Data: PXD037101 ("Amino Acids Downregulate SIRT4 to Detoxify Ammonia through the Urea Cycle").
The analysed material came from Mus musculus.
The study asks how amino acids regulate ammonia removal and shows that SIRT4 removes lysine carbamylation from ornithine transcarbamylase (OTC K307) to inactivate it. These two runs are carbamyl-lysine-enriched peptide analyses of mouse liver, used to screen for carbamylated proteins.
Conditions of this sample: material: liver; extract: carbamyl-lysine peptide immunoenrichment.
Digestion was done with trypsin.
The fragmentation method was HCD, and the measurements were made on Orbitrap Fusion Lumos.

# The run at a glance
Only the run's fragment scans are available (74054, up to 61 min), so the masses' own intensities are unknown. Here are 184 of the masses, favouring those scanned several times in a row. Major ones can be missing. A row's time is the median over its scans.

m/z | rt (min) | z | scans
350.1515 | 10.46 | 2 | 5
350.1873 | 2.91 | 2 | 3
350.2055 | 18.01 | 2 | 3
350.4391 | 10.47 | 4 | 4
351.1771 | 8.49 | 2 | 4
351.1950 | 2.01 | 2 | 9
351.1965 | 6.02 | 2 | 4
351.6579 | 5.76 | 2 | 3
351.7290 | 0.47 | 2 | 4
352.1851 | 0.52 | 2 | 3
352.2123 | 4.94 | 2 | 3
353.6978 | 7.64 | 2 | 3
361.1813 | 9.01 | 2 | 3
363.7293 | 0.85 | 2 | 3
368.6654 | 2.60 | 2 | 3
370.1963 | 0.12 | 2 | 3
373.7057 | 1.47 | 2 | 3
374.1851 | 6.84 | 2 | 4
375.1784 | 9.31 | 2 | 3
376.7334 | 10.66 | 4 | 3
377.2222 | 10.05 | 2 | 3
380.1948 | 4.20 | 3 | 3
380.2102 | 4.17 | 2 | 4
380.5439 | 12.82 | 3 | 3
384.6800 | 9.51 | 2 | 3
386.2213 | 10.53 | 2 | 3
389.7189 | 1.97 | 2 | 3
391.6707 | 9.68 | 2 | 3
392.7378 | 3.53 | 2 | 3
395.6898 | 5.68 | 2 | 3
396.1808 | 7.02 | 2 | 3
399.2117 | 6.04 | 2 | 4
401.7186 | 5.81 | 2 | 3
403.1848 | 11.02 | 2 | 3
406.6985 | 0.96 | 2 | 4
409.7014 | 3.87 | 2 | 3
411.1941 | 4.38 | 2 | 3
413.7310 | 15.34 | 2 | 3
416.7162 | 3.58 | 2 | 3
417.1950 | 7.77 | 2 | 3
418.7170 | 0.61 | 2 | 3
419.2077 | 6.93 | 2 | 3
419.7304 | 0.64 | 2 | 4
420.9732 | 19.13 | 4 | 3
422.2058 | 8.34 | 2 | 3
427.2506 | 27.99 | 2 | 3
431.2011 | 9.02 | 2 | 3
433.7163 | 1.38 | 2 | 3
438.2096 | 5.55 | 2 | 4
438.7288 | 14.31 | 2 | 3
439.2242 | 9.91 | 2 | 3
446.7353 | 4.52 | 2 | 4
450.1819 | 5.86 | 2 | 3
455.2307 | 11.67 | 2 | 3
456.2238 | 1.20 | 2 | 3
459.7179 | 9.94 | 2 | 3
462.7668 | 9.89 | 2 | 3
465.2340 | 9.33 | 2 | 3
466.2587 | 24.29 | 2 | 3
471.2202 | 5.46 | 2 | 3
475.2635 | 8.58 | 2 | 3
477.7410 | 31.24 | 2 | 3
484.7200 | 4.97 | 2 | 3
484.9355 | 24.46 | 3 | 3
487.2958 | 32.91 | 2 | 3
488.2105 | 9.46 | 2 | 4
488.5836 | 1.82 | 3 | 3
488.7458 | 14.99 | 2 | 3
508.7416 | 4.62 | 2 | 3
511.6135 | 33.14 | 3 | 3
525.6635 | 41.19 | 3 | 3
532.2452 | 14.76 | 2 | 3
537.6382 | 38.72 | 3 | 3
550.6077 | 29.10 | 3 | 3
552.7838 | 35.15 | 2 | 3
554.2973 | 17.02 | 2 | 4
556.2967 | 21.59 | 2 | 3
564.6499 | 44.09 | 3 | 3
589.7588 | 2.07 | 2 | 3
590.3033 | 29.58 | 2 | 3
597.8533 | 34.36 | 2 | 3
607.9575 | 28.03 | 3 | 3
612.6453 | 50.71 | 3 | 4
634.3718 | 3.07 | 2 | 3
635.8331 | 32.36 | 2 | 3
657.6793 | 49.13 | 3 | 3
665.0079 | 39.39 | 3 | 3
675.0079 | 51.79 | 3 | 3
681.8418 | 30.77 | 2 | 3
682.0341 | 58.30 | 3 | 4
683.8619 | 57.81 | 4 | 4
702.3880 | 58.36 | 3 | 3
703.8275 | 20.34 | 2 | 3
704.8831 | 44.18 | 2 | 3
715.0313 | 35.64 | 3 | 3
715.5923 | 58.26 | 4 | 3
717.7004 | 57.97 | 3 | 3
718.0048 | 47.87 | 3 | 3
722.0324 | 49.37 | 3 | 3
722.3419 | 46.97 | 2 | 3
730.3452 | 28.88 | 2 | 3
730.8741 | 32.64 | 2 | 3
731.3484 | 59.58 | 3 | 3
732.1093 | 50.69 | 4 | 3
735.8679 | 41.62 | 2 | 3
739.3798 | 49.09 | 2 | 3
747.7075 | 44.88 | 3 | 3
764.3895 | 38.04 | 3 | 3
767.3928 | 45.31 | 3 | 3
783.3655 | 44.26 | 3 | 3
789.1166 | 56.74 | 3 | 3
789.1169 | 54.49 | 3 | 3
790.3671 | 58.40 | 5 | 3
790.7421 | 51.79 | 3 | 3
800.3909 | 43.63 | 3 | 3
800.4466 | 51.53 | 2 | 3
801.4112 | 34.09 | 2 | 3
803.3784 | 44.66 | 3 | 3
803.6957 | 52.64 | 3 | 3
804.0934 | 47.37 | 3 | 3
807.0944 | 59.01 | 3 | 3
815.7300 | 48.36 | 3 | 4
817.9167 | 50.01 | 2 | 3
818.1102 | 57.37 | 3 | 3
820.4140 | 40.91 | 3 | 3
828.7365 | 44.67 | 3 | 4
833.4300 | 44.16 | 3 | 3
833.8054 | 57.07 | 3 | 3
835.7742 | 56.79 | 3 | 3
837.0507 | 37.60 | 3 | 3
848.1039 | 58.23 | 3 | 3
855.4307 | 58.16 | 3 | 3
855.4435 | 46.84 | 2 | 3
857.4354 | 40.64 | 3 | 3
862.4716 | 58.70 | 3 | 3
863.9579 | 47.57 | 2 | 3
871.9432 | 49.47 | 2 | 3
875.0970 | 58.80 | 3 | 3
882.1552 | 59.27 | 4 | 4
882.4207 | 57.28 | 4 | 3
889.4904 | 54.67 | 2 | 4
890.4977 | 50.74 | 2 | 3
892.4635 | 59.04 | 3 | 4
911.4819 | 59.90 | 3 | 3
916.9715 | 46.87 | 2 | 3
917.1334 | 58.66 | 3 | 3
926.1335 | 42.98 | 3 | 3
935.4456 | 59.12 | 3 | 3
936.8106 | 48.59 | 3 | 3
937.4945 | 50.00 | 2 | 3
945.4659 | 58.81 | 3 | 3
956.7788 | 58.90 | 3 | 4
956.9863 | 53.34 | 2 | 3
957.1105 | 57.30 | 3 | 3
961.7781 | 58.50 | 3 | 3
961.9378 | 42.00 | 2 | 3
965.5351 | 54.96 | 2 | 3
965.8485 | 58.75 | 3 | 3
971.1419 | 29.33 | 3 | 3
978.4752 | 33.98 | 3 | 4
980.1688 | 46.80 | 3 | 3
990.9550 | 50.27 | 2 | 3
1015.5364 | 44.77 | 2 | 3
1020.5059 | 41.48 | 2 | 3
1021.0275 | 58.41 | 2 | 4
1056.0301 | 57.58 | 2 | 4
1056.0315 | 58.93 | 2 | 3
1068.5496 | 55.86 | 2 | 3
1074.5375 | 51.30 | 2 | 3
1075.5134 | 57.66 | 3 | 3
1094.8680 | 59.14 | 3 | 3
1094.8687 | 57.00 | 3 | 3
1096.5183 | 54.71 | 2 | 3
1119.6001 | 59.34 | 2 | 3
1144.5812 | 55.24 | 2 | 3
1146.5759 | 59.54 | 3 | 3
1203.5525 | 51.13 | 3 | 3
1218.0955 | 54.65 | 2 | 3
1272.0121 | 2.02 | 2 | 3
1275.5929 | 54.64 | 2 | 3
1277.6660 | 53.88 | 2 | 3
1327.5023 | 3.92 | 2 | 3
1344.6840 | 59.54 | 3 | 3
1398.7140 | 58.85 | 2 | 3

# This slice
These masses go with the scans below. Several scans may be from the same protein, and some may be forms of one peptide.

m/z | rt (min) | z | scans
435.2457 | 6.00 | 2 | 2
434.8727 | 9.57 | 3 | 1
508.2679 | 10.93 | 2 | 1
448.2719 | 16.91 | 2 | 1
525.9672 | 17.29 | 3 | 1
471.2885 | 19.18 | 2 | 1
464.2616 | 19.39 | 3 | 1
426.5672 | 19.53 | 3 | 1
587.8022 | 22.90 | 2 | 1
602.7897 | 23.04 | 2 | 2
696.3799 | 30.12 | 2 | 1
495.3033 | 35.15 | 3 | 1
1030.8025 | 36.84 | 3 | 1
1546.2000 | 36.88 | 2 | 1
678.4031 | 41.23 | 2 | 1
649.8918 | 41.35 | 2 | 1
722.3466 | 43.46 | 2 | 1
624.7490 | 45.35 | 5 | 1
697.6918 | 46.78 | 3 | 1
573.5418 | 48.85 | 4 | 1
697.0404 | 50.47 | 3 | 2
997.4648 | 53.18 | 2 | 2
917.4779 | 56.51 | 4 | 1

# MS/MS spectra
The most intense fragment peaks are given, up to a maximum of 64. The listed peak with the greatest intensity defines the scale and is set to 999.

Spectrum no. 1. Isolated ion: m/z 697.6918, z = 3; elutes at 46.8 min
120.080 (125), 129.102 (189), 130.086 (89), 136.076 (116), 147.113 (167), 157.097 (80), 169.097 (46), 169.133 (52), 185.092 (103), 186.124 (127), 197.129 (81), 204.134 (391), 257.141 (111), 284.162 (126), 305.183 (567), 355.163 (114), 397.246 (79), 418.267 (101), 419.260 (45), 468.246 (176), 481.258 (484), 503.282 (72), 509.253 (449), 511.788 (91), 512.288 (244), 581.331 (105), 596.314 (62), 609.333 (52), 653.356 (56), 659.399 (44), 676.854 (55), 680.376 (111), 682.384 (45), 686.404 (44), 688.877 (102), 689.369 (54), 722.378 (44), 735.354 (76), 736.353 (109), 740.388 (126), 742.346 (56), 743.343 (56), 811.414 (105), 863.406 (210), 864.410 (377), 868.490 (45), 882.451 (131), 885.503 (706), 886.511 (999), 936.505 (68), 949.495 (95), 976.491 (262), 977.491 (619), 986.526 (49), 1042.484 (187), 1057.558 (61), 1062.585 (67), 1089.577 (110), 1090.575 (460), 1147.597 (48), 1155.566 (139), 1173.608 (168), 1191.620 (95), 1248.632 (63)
Proposed sequence: SPVLLDDPVLC(+57.02)AMANK(+57.02)YK
Match probability: 70%
From: 3-alpha-hydroxysteroid dehydrogenase type 1 (Akr1c14, Q91WT7), if the peptide is right
Fragment assignments:
ion	m/z
y1-18	129.102
y1-17	130.086
imm(Y)	136.076
y1	147.113
a2	157.097
b2	185.092
b3	284.162
b4	397.246
y4	609.333
y5	680.376
b7-18	722.378
b7	740.388
y6	811.414
y7	882.451
b9	936.505
y8	1042.484
y9	1155.566
b11-18	1191.620

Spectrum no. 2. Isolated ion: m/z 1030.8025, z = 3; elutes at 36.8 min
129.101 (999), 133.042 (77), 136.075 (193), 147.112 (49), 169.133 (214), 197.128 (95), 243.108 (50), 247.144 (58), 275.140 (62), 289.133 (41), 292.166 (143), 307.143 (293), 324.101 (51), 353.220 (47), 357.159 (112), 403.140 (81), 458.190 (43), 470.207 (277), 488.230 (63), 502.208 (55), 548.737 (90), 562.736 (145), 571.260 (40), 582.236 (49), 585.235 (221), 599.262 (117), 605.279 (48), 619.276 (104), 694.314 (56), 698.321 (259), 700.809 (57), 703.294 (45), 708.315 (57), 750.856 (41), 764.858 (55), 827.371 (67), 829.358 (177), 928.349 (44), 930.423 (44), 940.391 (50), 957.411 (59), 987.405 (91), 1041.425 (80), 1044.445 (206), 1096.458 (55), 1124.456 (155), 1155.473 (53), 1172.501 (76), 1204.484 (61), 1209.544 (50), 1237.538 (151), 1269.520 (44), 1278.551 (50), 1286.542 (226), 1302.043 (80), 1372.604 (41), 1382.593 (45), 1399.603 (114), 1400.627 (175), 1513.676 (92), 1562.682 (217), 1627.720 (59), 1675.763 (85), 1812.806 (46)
Proposed sequence: YKPVC(+57.02)NQVEC(+57.02)HLYLNQSQMLDYC(+57.02)K
Match probability: 99%
From: 3-alpha-hydroxysteroid dehydrogenase type 1 (Akr1c14, Q91WT7)
Fragment assignments:
ion	m/z
y1-18	129.101
imm(C(cam))	133.042
imm(Y)	136.075
y1	147.112
internal PV-28	169.133
internal PV	197.128
internal NQ	243.108
b2-17	275.140
y2-18	289.133
b2	292.166
y2	307.143
internal YC(+57.02)	324.101
internal PVC(+57.02)	357.159
internal C(+57.02)NQ	403.140
y3	470.207
internal VC(+57.02)NQ	502.208
y4	585.235
internal PVC(+57.02)NQ	599.262
y5	698.321
b11^2	708.315
b12^2	764.858
y6	829.358
y7-17	940.391
y7	957.411
y8	1044.445
y9-17	1155.473
y9	1172.501
y10-17	1269.520
b10	1278.551
y10	1286.542
y20^2	1302.043
y11-17	1382.593
y12	1562.682
y13	1675.763
y14	1812.806

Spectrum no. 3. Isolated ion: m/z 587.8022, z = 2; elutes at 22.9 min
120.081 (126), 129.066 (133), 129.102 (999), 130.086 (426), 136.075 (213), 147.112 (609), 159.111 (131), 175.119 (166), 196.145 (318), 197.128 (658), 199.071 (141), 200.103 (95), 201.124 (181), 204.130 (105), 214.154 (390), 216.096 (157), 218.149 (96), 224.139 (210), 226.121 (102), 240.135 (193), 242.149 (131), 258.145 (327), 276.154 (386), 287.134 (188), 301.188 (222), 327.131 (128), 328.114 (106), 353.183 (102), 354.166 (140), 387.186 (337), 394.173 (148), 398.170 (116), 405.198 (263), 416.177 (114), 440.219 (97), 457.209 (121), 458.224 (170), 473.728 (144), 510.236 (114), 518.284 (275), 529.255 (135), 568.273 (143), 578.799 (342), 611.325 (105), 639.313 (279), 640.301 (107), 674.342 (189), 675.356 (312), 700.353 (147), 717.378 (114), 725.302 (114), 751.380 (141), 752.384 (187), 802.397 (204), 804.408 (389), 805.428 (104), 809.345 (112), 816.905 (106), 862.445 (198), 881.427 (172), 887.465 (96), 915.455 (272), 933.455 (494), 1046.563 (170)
Proposed sequence: QLESQALEEK
Match probability: 99%
From: Methionine aminopeptidase 2 (Metap2, O08663)
Fragment assignments:
ion	m/z
y1-18	129.102
y1-17	130.086
y1	147.112
internal QA	200.103
a2	214.154
internal SQ	216.096
b2-18	224.139
b2	242.149
y2-18	258.145
y2	276.154
internal SQA	287.134
b3-18	353.183
b3-17	354.166
y3-18	387.186
y3	405.198
internal ESQA	416.177
b4-18	440.219
b4	458.224
y4	518.284
b5-18	568.273
prec-18^2	578.799
b6-18	639.313
b6-17	640.301
y6-17	700.353
y6	717.378
b7-18	752.384
y7	804.408
b8-18	881.427
y8	933.455

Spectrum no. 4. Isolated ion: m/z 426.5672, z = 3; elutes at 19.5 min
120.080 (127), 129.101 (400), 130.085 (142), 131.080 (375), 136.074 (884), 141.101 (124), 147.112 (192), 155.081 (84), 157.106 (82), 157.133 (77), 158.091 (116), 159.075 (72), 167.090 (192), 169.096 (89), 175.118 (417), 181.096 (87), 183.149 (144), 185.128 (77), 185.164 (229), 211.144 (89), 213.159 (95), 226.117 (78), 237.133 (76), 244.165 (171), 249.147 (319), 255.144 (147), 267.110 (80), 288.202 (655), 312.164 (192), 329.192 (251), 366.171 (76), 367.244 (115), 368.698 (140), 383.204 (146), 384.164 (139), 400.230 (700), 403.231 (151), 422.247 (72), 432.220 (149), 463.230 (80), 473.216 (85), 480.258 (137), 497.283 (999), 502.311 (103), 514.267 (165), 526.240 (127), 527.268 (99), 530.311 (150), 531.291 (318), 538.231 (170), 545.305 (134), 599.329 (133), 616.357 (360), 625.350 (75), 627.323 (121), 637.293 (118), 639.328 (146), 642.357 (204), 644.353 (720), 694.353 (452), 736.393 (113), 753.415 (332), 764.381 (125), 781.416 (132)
Proposed sequence: RPLYNHPAGPR
Match probability: 99%
From: Mitochondrial pyruvate carrier 2 (Mpc2, Q9D023)
Fragment assignments:
ion	m/z
imm(Y)	136.074
internal PA-28	141.101
internal GP	155.081
y1-17	158.091
internal PA	169.096
y1	175.118
internal PL-28	183.149
internal PL	211.144
internal PAG	226.117
b2-17	237.133
y5^2	249.147
y2-17	255.144
y3-17	312.164
y3	329.192
b3	367.244
y4-17	383.204
y4	400.230
y5-17	480.258
y5	497.283
a4	502.311
b4	530.311
a5	616.357
b5-17	627.323
b5	644.353
a6	753.415
b6-17	764.381
b6	781.416

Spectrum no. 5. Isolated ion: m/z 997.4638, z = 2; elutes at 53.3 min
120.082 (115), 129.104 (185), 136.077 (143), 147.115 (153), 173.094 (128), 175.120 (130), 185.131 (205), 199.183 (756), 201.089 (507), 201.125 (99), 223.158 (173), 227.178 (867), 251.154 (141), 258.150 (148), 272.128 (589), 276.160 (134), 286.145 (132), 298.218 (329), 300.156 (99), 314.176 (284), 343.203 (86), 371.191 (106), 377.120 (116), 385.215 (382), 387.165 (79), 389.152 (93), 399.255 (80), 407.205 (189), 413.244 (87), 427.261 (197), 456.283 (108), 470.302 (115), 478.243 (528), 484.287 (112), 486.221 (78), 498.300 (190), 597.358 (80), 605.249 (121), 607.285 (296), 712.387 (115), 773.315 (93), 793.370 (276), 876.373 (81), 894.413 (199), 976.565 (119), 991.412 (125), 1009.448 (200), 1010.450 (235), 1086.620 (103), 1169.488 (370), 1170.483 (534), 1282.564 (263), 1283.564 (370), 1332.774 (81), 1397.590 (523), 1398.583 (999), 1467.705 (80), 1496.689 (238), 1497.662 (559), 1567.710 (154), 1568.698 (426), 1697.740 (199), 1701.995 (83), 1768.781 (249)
Proposed sequence: LLAEAVDLC(+57.02)DTWEAMEK
Match probability: 99%
From: 3-alpha-hydroxysteroid dehydrogenase type 1 (Akr1c14, Q91WT7)
Fragment assignments:
ion	m/z
y1-18	129.104
y1	147.115
a2	199.183
b2	227.178
y2-18	258.150
internal AEA	272.128
y2	276.160
internal AVD	286.145
b3	298.218
internal LAE	314.176
internal C(+57.02)DT	377.120
internal LAEA	385.215
internal DLC(+57.02)	389.152
y3	407.205
b4	427.261
a5	470.302
y4	478.243
b5	498.300
y5	607.285
y6	793.370
y7	894.413
y8	1009.448
y8 13C	1010.450
y9	1169.488
y9 13C	1170.483
y10	1282.564
y10 13C	1283.564
y11	1397.590
y13	1567.710

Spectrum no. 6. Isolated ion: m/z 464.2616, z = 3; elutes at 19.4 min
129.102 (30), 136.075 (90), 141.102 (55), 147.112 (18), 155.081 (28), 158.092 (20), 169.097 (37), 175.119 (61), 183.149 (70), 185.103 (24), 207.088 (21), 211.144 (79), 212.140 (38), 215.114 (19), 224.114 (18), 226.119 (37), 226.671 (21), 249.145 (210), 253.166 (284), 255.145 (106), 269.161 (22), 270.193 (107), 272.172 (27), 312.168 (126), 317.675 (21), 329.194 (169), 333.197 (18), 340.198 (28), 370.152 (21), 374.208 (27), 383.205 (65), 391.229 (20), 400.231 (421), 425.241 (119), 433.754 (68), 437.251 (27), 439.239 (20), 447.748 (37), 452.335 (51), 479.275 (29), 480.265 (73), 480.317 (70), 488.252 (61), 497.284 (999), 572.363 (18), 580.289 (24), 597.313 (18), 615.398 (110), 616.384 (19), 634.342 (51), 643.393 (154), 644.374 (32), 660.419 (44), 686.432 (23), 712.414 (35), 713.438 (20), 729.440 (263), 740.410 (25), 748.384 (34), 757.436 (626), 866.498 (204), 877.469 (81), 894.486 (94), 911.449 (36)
Compared with scan 4, this peptide measures about 113.08 Da heavier. Recurring here: that scan's y1, y3, y4, y5 and y5^2. Shifted by that mass: that scan's b4 to 643.393 (b5 here), b5 to 757.436 (b6 here).
Proposed sequence: LRPLYNHPAGPR
Match probability: 99%
From: Mitochondrial pyruvate carrier 2 (Mpc2, Q9D023)
Fragment assignments:
ion	m/z
imm(Y)	136.075
internal PA-28	141.102
internal GP	155.081
y1-17	158.092
internal PA	169.097
y1	175.119
internal PL-28	183.149
internal PL	211.144
internal PAG	226.119
y5^2	249.145
b2-17	253.166
y2-17	255.145
b2	270.193
y2	272.172
y3-17	312.168
y6^2	317.675
y3	329.194
internal PLY	374.208
y4-17	383.205
y4	400.231
b7-17^2	439.239
b7^2	447.748
internal PLYN	488.252
y5	497.284
a5	615.398
y6	634.342
b5	643.393
a6	729.440
b6-17	740.410
y7	748.384
b6	757.436
b7-17	877.469
y8	911.449

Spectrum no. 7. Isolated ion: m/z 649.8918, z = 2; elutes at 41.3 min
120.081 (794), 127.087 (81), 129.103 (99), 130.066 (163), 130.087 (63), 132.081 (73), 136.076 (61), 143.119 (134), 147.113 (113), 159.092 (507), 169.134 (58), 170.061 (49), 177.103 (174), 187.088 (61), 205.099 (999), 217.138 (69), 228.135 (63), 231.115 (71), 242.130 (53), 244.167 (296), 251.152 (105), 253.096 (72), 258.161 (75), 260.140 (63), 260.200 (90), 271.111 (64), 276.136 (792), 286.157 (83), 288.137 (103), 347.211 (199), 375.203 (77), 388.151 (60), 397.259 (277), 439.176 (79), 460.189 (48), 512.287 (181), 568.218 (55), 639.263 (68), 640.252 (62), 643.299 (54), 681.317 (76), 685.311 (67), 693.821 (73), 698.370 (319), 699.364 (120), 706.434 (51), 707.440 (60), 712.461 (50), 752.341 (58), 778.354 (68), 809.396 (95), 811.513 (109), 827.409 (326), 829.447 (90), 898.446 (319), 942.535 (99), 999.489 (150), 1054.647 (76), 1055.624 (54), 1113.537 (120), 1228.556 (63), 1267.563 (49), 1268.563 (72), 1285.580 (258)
Proposed sequence: LMDKVELLLPK
Match probability: 90%
From: Mitochondrial pyruvate carrier 2 (Mpc2, Q9D023)
Fragment assignments:
ion	m/z
y1-18	129.103
y1-17	130.087
y1	147.113
a2	217.138
y2	244.167
y7-18^2	397.259
y6	712.461
y7	811.513
b7	829.447
b8	942.535
y9	1054.647
b9	1055.624

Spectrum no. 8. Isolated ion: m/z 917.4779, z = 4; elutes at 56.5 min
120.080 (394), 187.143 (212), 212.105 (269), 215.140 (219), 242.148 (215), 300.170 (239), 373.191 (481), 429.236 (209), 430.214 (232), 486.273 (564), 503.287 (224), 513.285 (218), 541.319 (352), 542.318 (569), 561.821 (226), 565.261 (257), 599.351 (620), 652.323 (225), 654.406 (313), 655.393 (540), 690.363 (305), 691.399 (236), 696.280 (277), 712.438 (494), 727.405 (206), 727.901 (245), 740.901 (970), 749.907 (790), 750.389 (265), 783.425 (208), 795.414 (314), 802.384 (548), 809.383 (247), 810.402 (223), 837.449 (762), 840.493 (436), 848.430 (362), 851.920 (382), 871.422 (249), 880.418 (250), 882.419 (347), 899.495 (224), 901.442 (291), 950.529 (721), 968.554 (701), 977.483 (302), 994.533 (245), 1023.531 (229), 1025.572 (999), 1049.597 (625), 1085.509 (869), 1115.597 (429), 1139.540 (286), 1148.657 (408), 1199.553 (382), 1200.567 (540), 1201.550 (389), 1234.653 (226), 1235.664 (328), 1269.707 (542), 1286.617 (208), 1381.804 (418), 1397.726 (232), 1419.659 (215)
Proposed sequence: no confident match

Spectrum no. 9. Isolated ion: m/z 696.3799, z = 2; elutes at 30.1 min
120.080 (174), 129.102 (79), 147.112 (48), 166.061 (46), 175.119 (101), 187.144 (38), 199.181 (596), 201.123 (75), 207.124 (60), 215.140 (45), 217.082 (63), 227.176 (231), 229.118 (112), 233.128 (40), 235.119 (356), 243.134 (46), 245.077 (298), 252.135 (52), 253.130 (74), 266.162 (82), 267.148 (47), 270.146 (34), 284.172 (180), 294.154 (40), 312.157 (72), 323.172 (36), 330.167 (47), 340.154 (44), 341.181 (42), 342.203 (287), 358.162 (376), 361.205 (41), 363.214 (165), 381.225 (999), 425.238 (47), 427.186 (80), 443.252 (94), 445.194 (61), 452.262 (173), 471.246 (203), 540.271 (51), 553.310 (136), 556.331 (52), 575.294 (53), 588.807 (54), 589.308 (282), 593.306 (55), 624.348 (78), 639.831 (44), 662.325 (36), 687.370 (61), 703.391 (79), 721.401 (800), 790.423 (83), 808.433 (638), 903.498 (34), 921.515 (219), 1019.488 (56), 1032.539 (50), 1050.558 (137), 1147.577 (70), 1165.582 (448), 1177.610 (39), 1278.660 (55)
Proposed sequence: LLDELSPATAPHK
Match probability: 99%
From: Ferrochelatase, mitochondrial (Fech, P22315)
Fragment assignments:
ion	m/z
y1-18	129.102
y1	147.112
a2	199.181
internal LS	201.123
internal PH-28	207.124
internal EL-28	215.140
internal DE-28	217.082
b2	227.176
internal LD	229.118
internal PH	235.119
internal EL	243.134
internal DE	245.077
internal PAT-18	252.135
y2-18	266.162
y2-17	267.148
internal PAT	270.146
y2	284.172
internal ELS-18	312.157
internal ELS	330.167
internal LDE-18	340.154
internal PATA	341.181
b3	342.203
internal LDE	358.162
y7^2	361.205
y3-18	363.214
y3	381.225
a4	443.252
internal DELS	445.194
y4	452.262
b4	471.246
y5	553.310
internal PATAPH	575.294
y6	624.348
prec-18^2	687.370
y7-18	703.391
y7	721.401
y8-18	790.423
y8	808.433
y9-18	903.498
y9	921.515
y10-18	1032.539
y10	1050.558
y11-18	1147.577
y11	1165.582
y12	1278.660

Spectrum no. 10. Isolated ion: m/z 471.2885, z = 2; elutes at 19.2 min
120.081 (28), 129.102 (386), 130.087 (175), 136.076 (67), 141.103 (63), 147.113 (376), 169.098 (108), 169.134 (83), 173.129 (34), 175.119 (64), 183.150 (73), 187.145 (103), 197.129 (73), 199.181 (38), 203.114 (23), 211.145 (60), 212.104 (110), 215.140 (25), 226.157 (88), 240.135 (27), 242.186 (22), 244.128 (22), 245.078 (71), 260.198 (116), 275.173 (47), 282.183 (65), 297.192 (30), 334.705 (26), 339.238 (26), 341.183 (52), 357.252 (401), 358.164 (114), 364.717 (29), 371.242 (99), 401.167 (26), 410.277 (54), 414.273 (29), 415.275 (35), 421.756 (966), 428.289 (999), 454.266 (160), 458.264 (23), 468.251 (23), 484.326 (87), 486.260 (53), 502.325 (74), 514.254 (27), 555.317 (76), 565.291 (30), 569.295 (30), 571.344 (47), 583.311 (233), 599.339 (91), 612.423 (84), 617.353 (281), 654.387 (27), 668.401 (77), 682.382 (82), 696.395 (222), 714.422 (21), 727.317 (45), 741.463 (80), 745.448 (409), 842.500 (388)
Proposed sequence: VPKDELIK
Match probability: 99%
From: 3-alpha-hydroxysteroid dehydrogenase type 1 (Akr1c14, Q91WT7)
Fragment assignments:
ion	m/z
y1-18	129.102
y1-17	130.087
y1	147.113
a2	169.134
b2	197.129
internal PK	226.157
y2-18	242.186
internal KD	244.128
internal DE	245.078
y2	260.198
internal PKD	341.183
internal DEL	358.164
y6-17^2	364.717
y7^2	421.756
internal KDEL	486.260
y4	502.325
b5	569.295
internal PKDEL	583.311
y5-18	599.339
y5	617.353
a6	654.387
b6	682.382
internal PKDELI	696.395
y6	745.448
y7	842.500

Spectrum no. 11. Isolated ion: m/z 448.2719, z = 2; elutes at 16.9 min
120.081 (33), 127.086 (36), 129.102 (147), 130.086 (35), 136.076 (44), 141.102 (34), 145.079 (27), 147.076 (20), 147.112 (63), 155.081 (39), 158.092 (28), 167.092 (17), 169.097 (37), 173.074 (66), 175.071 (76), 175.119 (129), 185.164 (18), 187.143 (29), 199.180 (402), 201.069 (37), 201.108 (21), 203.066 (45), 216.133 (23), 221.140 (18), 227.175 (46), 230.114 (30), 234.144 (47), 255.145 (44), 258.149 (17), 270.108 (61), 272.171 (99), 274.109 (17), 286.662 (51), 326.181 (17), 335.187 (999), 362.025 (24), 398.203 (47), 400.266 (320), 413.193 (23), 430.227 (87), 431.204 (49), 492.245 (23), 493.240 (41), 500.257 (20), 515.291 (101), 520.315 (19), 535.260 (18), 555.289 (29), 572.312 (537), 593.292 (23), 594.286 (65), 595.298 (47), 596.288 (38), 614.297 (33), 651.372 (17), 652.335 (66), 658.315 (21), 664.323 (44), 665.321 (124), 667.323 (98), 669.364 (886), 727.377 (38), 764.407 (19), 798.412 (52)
Proposed sequence: LIPGDKPR
Match probability: 99%
From: Guanylate-binding protein 6 (Gbp6, A0A0G2JDV3)
Fragment assignments:
ion	m/z
internal PG-28	127.086
internal PG	155.081
y1-17	158.092
y1	175.119
a2	199.180
b2	227.175
y2-17	255.145
y4^2	258.149
internal PGD	270.108
y2	272.171
y5^2	286.662
y6-18^2	326.181
y6^2	335.187
internal PGDK	398.203
y3	400.266
y4	515.291
y5-17	555.289
y5	572.312
y6-17	652.335
y6	669.364

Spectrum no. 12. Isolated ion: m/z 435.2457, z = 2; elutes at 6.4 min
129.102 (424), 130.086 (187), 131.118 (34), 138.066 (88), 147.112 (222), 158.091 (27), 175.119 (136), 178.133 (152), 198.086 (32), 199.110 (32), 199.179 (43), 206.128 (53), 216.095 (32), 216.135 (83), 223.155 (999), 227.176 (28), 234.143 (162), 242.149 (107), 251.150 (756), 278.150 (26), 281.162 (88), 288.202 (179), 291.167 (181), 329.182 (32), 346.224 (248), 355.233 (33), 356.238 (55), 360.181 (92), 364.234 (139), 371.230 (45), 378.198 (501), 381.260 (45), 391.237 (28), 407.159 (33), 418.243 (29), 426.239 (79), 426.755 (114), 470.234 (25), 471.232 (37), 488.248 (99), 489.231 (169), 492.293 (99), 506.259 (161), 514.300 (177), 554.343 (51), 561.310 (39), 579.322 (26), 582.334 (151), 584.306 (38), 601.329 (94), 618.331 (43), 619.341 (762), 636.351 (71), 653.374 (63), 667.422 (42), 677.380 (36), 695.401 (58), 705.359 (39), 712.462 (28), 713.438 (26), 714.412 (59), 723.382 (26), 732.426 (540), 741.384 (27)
Proposed sequence: HLLQSGSK
Match probability: 99%
From: Acyl-coenzyme A amino acid N-acyltransferase 1 (Acnat1, A2AKK5) (or a close relative)
Fragment assignments:
ion	m/z
y1-18	129.102
y1-17	130.086
y1	147.112
internal LL-28	199.179
y2-18	216.135
a2	223.155
internal LL	227.176
y2	234.143
internal LQ	242.149
b2	251.150
b5-18^2	281.162
y3	291.167
internal LQS	329.182
b3-18	346.224
internal LLQ	355.233
b3	364.234
y4	378.198
prec-18^2	426.239
y5-18	488.248
y5-17	489.231
b4	492.293
y5	506.259
b5-18	561.310
b5	579.322
y6-18	601.329
b6-18	618.331
y6	619.341
b6	636.351
b7-18	705.359
y7-18	714.412
b7	723.382
y7	732.426

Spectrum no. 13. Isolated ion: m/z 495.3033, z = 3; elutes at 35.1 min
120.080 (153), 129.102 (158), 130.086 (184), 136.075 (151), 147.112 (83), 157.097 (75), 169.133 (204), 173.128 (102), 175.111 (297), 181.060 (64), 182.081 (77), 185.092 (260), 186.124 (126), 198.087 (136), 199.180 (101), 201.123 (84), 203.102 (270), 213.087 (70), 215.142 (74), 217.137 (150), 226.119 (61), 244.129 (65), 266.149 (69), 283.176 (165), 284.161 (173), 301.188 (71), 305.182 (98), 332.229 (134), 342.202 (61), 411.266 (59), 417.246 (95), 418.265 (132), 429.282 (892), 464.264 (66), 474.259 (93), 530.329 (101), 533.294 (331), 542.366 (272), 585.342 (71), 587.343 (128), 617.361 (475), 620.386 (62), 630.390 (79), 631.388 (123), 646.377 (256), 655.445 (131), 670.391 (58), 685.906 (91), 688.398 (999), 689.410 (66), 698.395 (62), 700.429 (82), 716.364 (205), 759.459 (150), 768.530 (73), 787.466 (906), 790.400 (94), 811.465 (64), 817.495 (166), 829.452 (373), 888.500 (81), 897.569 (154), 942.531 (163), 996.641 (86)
Relative to scan 7, the neutral mass is about 185.12 Da heavier. Recurring here: that scan's b7, b8 and y1. Shifted by that mass: scan 7's y2 to 429.282 (y3 here), y6 to 897.569 (y7 here), y7 to 996.641 (y8 here).
Proposed sequence: LMDKVELLLPK(+57.02)K
Match probability: 90%
From: Mitochondrial pyruvate carrier 2 (Mpc2, Q9D023)
Fragment assignments:
ion	m/z
y1-18	129.102
y1-17	130.086
y1	147.112
y3^2	215.142
a2	217.137
y2	332.229
internal VEL	342.202
y3	429.282
y4	542.366
y10^2	620.386
y5	655.445
y11^2	685.906
b6	716.364
y6	768.530
b7	829.452
y7	897.569
b8	942.531
y8	996.641

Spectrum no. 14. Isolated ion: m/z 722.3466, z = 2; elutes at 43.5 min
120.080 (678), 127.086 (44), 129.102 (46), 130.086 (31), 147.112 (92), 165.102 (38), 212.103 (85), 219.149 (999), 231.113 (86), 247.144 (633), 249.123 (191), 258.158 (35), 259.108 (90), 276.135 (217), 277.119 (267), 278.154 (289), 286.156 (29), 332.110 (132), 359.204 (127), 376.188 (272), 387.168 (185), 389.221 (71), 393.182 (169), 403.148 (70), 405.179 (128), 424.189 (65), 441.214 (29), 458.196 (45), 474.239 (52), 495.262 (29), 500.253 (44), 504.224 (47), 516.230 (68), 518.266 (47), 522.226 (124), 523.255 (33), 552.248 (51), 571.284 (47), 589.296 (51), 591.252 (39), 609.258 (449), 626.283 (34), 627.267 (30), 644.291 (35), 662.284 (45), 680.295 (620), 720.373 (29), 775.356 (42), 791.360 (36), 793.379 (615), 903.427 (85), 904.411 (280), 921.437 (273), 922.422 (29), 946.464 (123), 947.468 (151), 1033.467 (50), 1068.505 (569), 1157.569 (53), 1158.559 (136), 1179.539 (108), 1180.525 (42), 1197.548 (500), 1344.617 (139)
Proposed sequence: VFEFQLASEDMK
Match probability: 99%
From: 3-alpha-hydroxysteroid dehydrogenase type 1 (Akr1c14, Q91WT7)
Fragment assignments:
ion	m/z
imm(F)	120.080
y1-18	129.102
y1-17	130.086
y1	147.112
a2	219.149
b2	247.144
internal FE-28	249.123
internal FE-18	259.108
internal FQ	276.135
internal FE	277.119
y2	278.154
internal SED	332.110
b3	376.188
internal EFQ-18	387.168
internal FQL	389.221
y3	393.182
internal ASED	403.148
internal EFQ	405.179
internal FEF	424.189
a4	495.262
internal EFQL	518.266
y4	522.226
b4	523.255
internal FEFQ	552.248
y5-18	591.252
y5	609.258
y6-18	662.284
y6	680.295
y7	793.379
y8-18	903.427
y8-17	904.411
y8	921.437
y9	1068.505
y10-18	1179.539
y10-17	1180.525
y10	1197.548
y11	1344.617

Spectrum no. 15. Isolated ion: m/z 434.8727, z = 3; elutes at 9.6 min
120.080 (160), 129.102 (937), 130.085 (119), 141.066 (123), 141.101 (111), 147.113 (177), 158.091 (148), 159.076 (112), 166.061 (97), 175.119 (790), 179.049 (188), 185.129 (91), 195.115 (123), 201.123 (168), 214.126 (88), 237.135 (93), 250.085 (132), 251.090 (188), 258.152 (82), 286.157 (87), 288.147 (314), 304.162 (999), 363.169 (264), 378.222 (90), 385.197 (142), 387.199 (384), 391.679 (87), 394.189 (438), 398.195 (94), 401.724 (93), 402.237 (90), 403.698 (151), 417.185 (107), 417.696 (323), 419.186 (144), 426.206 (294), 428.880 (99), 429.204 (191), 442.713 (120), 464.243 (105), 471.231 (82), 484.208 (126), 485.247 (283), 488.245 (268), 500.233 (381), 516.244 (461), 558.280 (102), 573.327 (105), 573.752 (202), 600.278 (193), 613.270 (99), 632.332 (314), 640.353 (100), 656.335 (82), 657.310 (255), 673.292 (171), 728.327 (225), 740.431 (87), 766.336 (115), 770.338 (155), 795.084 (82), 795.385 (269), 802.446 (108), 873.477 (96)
Proposed sequence: RTEEPDRDER
Match probability: 99%
From: Luc7-like protein 3 (Luc7l3, Q5SUF2)
Fragment assignments:
ion	m/z
y1-17	158.091
y1	175.119
b2	258.152
y4^2	288.147
y2	304.162
b3	387.199
y6^2	394.189
y3	419.186
prec-17^3	429.204
b7^2	442.713
a4	488.245
b8^2	500.233
b4	516.244
y9^2	573.752
y5-17	673.292
b6	728.327
y6-17	770.338

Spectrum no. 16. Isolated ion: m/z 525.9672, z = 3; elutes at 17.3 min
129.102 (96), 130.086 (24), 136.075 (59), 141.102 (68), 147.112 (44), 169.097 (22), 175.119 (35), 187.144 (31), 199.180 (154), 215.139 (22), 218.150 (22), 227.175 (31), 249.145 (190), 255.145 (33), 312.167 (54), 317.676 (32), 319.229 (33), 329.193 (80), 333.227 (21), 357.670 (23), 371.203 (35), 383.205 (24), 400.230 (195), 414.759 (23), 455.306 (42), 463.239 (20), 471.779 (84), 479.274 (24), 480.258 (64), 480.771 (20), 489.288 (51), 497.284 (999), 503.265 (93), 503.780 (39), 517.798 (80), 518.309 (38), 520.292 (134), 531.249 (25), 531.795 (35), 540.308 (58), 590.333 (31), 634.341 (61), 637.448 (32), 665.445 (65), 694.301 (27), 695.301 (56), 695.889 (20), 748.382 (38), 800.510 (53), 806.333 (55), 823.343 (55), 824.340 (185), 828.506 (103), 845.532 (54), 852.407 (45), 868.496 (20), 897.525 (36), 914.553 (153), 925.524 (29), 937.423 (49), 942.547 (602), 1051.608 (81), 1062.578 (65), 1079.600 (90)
Against scan 6, the neutral mass is about 185.12 Da heavier. Recurring here: scan 6's y1, y3, y4, y5, y5^2, y6, y6^2 and y7. Shifted by that mass, divided by the ion's charge: scan 6's b2 to 455.306 (b3 here), b5 to 828.506 (b6 here), b6 to 942.547 (b7 here), b7^2 to 540.308 (b8^2 here).
Proposed sequence: K(+57.02)LRPLYNHPAGPR
Match probability: 80%
Lower-ranked matches: (+57.02)-KLRPLYNHPAGPR (10%)
The peaks do not settle the modification site.
From: Mitochondrial pyruvate carrier 2 (Mpc2, Q9D023)
Fragment assignments (best match):
ion	m/z
imm(Y)	136.075
b2-18^2	141.102
internal PA	169.097
y1	175.119
y5^2	249.145
y2-17	255.145
y3-17	312.167
y6^2	317.676
y3	329.193
b5^2	333.227
y4-17	383.205
y4	400.230
b6^2	414.759
b3	455.306
b7^2	471.779
y5-17	480.258
y5	497.284
prec-17^3	520.292
b8-17^2	531.795
b8^2	540.308
y6	634.341
a5	637.448
b5	665.445
y12^2	695.889
y7	748.382
a6	800.510
b6	828.506
a7	914.553
b7-17	925.524
b7	942.547
a8	1051.608
b8-17	1062.578
b8	1079.600

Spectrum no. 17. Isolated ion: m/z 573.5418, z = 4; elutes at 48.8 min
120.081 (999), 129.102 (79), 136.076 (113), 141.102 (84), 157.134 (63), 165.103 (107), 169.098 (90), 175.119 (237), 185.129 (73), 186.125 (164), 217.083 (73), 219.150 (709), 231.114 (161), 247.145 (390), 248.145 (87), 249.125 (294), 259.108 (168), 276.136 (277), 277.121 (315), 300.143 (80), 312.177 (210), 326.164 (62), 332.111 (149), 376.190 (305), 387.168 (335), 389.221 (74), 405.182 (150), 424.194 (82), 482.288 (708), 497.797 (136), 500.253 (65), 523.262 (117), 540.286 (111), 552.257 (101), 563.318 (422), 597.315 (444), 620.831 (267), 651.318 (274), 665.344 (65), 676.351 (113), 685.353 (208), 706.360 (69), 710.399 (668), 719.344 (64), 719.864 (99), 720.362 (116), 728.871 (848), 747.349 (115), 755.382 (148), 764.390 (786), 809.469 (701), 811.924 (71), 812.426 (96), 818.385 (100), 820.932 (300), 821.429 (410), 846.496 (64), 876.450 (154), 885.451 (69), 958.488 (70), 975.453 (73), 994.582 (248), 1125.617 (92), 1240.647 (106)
Compared with scan 14, this peptide measures about 847.46 Da heavier. The peaks in common include scan 14's b2, b3 and b4. Shifted by that mass: scan 14's y1 to 994.582 (y8 here), y2 to 1125.617 (y9 here), y3 to 1240.647 (y10 here).
Proposed sequence: VFEFQLASEDMK(+57.02)VLDGLHR
Match probability: 90%
From: 3-alpha-hydroxysteroid dehydrogenase type 1 (Akr1c14, Q91WT7)
Fragment assignments:
ion	m/z
imm(F)	120.081
internal LA-28	157.134
y1	175.119
internal LA	185.129
internal SE	217.083
a2	219.150
b2	247.145
internal FE-28	249.125
internal FE-18	259.108
internal FQ	276.136
internal FE	277.121
y2	312.177
internal SED	332.111
b3	376.190
internal EFQ-18	387.168
internal FQL	389.221
internal EFQ	405.182
y4	482.288
y8^2	497.797
b4	523.262
y9^2	563.318
y5	597.315
y10^2	620.831
b5	651.318
y11-18^2	676.351
y11^2	685.353
b18^3	706.360
y6	710.399
y12-18^2	719.864
y12-17^2	720.362
y12^2	728.871
y13-18^2	755.382
prec^3	764.390
y7	809.469
y14-18^2	811.924
y14-17^2	812.426
y14^2	820.932
y14^2 13C	821.429
y15-17^2	876.450
y16^2	958.488
y8	994.582
y9	1125.617
y10	1240.647

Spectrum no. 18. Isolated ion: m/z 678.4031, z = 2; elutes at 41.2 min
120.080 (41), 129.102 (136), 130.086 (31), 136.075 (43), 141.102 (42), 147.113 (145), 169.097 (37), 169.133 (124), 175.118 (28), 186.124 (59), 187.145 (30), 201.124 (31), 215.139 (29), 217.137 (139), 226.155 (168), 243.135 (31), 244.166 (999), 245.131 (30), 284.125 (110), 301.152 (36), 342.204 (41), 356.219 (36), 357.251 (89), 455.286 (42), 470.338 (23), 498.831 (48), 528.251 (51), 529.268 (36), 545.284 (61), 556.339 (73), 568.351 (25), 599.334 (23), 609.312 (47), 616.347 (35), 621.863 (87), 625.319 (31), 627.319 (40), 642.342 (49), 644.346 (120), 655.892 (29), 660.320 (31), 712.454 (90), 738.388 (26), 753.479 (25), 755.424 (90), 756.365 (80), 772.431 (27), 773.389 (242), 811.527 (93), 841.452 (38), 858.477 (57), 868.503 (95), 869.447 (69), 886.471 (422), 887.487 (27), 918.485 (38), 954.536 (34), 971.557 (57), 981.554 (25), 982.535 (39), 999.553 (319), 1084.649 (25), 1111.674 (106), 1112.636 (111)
Relative to scan 7, the neutral mass is about 57.02 Da heavier. Recurring here: that scan's y1, y2, y6 and y7. Moved by the same mass: scan 7's b7 to 886.471, b8 to 999.553, b9 to 1112.636, y9 to 1111.674.
Proposed sequence: LMDK(+57.02)VELLLPK
Match probability: 90%
From: Mitochondrial pyruvate carrier 2 (Mpc2, Q9D023)
Fragment assignments:
ion	m/z
y1-18	129.102
y1-17	130.086
y1	147.113
internal EL-28	215.139
a2	217.137
y2-18	226.155
internal EL	243.135
y2	244.166
b2	245.131
internal DK(+57.02)	301.152
internal VEL	342.204
internal ELL	356.219
y3	357.251
internal VELL	455.286
y4	470.338
y8^2	498.831
b4-17	528.251
b4	545.284
y9^2	556.339
a5	616.347
y10^2	621.863
b5-17	627.319
b5	644.346
y6	712.454
b6-17	756.365
b6	773.389
y7	811.527
a7	858.477
b7-17	869.447
b7	886.471
a8	971.557
b8-18	981.554
b8-17	982.535
b8	999.553
a9	1084.649
y9	1111.674
b9	1112.636

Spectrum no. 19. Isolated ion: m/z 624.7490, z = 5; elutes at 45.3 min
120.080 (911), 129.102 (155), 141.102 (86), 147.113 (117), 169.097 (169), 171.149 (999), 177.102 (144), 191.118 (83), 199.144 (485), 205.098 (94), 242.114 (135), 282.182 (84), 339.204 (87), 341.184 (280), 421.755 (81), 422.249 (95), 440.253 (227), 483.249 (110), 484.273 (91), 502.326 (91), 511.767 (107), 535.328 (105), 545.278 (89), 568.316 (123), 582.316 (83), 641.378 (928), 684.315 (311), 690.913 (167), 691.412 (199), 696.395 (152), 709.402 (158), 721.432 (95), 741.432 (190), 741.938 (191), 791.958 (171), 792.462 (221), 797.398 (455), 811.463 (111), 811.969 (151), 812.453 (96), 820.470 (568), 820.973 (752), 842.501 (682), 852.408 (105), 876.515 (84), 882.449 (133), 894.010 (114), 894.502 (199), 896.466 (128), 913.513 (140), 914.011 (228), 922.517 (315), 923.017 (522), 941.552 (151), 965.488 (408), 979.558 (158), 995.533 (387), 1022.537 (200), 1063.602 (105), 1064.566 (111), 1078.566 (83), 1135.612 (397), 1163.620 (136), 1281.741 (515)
Compared with scan 10, the neutral mass is about 2178.15 Da heavier. The peaks in common include that scan's y1, y4, y7 and y7^2.
Proposed sequence: VVLNDGHFIPALGFGTTVPDKVPKDELIK
Match probability: 99%
From: 3-alpha-hydroxysteroid dehydrogenase type 1 (Akr1c14, Q91WT7)
Fragment assignments:
ion	m/z
imm(F)	120.080
y1-18	129.102
internal PA-28	141.102
y1	147.113
internal PA	169.097
a2	171.149
internal GF-28	177.102
b2	199.144
internal GF	205.098
internal IPA	282.182
internal PALG	339.204
internal PDK	341.184
y7^2	421.755
internal VPDK	440.253
y4	502.326
y9^2	535.328
b11^2	582.316
y11^2	641.378
y12^2	690.913
y12^2 13C	691.412
internal PKDELI	696.395
y13^2	741.432
y13^2 13C	741.938
y14^2	791.958
y14^2 13C	792.462
y15-18^2	811.463
y15-17^2	811.969
y15^2	820.470
y15^2 13C	820.973
y7	842.501
b8	882.449
y16^2	894.010
y17-18^2	913.513
y17-17^2	914.011
y17^2	922.517
y17^2 13C	923.017
y8	941.552
b9	995.533
b11	1163.620
y11	1281.741

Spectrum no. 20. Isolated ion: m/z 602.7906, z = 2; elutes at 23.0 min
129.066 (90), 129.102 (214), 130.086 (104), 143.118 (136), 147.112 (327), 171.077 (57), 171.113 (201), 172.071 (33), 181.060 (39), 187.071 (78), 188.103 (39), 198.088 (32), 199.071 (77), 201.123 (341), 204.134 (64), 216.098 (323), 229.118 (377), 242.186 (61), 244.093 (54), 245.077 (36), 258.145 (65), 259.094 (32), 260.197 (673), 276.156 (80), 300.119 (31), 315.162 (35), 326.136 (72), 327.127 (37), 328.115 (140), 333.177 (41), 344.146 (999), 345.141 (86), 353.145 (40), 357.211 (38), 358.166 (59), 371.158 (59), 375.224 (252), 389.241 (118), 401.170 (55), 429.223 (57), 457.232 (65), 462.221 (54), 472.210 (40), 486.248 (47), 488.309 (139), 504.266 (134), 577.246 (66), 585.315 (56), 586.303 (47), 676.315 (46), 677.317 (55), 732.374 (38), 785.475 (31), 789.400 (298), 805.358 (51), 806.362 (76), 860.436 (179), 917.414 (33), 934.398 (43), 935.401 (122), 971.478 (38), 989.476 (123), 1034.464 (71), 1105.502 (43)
Proposed sequence: TNEAGEVDLEK
Match probability: 99%
From: Acyl-coenzyme A amino acid N-acyltransferase 1 (Acnat1, A2AKK5) (or a close relative)
Fragment assignments:
ion	m/z
y1-18	129.102
y1-17	130.086
y1	147.112
a2	188.103
b2-18	198.088
b2-17	199.071
b2	216.098
y2-18	258.145
y2	276.156
internal EVD-18	326.136
b3-18	327.127
b3-17	328.115
internal EVD	344.146
b3	345.141
y3	389.241
internal EVDL	457.232
y4	504.266
y5-17	586.303
y6	732.374
y7	789.400
y8	860.436
y9-18	971.478
y9	989.476

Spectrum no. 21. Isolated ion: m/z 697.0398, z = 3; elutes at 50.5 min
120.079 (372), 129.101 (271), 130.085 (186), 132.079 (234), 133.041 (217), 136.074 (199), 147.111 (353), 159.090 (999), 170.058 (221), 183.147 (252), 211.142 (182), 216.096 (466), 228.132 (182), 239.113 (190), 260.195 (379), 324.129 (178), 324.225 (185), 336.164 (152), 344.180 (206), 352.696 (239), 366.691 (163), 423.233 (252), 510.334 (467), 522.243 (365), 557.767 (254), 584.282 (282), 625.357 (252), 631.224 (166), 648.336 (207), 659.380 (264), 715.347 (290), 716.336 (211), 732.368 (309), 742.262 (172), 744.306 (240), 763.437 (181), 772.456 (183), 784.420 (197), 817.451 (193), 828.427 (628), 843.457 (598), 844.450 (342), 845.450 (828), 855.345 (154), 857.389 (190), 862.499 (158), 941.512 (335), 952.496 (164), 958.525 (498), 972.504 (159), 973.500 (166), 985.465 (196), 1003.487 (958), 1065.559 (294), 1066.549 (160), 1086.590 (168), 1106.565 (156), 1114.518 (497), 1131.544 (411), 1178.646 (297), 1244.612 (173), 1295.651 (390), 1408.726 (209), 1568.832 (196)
Proposed sequence: WPTHPLLIQC(+57.02)FADHILK
Match probability: 99%
From: Ferrochelatase, mitochondrial (Fech, P22315)
Fragment assignments:
ion	m/z
imm(F)	120.079
y1-18	129.101
y1-17	130.085
imm(C(cam))	133.041
y1	147.111
imm(W)	159.090
y2	260.195
internal ADH	324.129
internal PLL	324.225
internal PTH	336.164
b6^2	366.691
b7^2	423.233
y4	510.334
b4	522.243
y9-17^2	557.767
y5	625.357
internal PTHPLL	659.380
b6	732.368
y13^2	784.420
y7	843.457
y14-17^2	844.450
b7	845.450
b8	958.525
y8-18	985.465
y8	1003.487
b9	1086.590
y9-17	1114.518
y9	1131.544
y10	1244.612

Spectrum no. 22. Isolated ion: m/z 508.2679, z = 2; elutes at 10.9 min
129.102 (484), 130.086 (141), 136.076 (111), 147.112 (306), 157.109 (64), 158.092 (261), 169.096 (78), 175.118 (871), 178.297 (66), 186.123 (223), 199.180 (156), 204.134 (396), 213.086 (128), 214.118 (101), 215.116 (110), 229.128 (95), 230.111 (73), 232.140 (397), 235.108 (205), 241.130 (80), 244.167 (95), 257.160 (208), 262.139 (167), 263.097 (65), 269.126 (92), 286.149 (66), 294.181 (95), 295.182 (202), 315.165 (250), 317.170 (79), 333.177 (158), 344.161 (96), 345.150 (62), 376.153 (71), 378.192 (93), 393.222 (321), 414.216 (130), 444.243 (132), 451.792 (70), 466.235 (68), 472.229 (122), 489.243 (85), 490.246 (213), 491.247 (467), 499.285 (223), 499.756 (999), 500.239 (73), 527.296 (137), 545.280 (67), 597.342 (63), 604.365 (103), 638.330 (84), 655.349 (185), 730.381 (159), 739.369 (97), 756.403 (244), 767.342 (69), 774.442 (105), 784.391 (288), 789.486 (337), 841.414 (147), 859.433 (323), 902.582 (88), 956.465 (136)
Proposed sequence: REQIQEGR
Match probability: 99%
From: Acyl-coenzyme A amino acid N-acyltransferase 1 (Acnat1, A2AKK5) (or a close relative)
Fragment assignments:
ion	m/z
y1-18	157.109
y1-17	158.092
y1	175.118
y2-17	215.116
y2	232.140
b2-17	269.126
b2	286.149
y3-17	344.161
b3	414.216
y4	489.243
prec-17^2	499.756
b4	527.296
b5-17	638.330
b5	655.349
y6	730.381
a6	756.403
b6	784.391
b7	841.414
y7	859.433

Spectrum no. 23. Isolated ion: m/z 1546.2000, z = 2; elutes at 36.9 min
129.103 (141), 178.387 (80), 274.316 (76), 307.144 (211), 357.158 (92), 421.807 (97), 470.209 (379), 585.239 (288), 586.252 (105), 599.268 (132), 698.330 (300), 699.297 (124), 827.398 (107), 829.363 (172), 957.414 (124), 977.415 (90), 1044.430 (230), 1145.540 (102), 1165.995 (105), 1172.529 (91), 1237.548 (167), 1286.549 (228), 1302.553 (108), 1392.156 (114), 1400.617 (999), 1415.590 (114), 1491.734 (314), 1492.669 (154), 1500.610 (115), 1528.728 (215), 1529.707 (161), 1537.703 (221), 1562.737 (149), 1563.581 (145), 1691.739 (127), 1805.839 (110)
Compared with scan 2, the neutral mass is about 1.00 Da heavier. Recurring here: scan 2's y2, y3, y4, y5, y6, y7, y8 and y10. Shifted by that mass, divided by the ion's charge: that scan's y20^2 to 1302.553.
Proposed sequence: YKPVC(+57.02)N(+0.98)QVEC(+57.02)HLYLNQSQMLDYC(+57.02)K
Match probability: 65%
Lower-ranked matches: YKPVC(+57.02)NQ(+0.98)VEC(+57.02)HLYLNQSQMLDYC(+57.02)K (20%)
From: 3-alpha-hydroxysteroid dehydrogenase type 1 (Akr1c14, Q91WT7)
Fragment assignments (best match):
ion	m/z
y1-18	129.103
y2	307.144
internal PVC(+57.02)	357.158
y3	470.209
y4	585.239
y5	698.330
y6	829.363
y7	957.414
y8	1044.430
y9	1172.529
y10	1286.549
y20^2	1302.553
y22^2	1400.617
b12	1529.707
prec-17^2	1537.703
b14	1805.839

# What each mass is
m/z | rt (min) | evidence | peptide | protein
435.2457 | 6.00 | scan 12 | HLLQSGSK | Acnat1 (or a close relative)
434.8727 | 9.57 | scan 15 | RTEEPDRDER | Luc7l3
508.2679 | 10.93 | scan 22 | REQIQEGR | Acnat1 (or a close relative)
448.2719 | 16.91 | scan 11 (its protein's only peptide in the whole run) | LIPGDKPR | Gbp6 (rests on one peptide)
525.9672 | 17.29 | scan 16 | K(+57.02)LRPLYNHPAGPR (site uncertain) | Mpc2
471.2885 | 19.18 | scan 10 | VPKDELIK | Akr1c14
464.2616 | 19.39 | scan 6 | LRPLYNHPAGPR | Mpc2
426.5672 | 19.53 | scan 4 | RPLYNHPAGPR | Mpc2
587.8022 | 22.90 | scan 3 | QLESQALEEK | Metap2
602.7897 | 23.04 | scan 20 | TNEAGEVDLEK | Acnat1 (or a close relative)
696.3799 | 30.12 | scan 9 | LLDELSPATAPHK | Fech
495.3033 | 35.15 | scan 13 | LMDKVELLLPK(+57.02)K | Mpc2
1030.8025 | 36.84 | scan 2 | YKPVC(+57.02)NQVEC(+57.02)HLYLNQSQMLDYC(+57.02)K | Akr1c14
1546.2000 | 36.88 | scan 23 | YKPVC(+57.02)N(+0.98)QVEC(+57.02)HLYLNQSQMLDYC(+57.02)K (uncertain) | Akr1c14
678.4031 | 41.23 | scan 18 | LMDK(+57.02)VELLLPK | Mpc2
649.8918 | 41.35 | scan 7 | LMDKVELLLPK | Mpc2
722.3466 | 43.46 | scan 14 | VFEFQLASEDMK | Akr1c14
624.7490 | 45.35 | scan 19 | VVLNDGHFIPALGFGTTVPDKVPKDELIK | Akr1c14
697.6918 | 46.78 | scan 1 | SPVLLDDPVLC(+57.02)AMANK(+57.02)YK (uncertain) | Akr1c14, if the peptide is right
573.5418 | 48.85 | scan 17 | VFEFQLASEDMK(+57.02)VLDGLHR | Akr1c14
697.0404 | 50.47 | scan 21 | WPTHPLLIQC(+57.02)FADHILK | Fech
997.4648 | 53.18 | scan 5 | LLAEAVDLC(+57.02)DTWEAMEK | Akr1c14
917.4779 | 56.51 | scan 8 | not assigned | -

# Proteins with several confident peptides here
- Scans 2, 5, 10, 14, 17, 19 and 23: 6 peptides of 3-alpha-hydroxysteroid dehydrogenase type 1 (Akr1c14, Q91WT7). These scans cover residues 8-36, 137-153, 184-207 and 283-301 of its 323 residues. Scan 1 may belong here too.
- Scans 4, 6, 7, 13, 16 and 18: 5 peptides of Mitochondrial pyruvate carrier 2 (Mpc2, Q9D023). These scans cover residues 16-39 of its 127 residues.
- Scans 9 and 21: 2 peptides of Ferrochelatase, mitochondrial (Fech, P22315). These scans cover residues 145-157 and 226-242 of its 422 residues.
- Scans 12, 20 and 22: 3 peptides of Acyl-coenzyme A amino acid N-acyltransferase 1 (Acnat1, A2AKK5). These scans cover residues 53-63, 139-146 and 408-415 of its 416 residues. Each could also come from a close relative.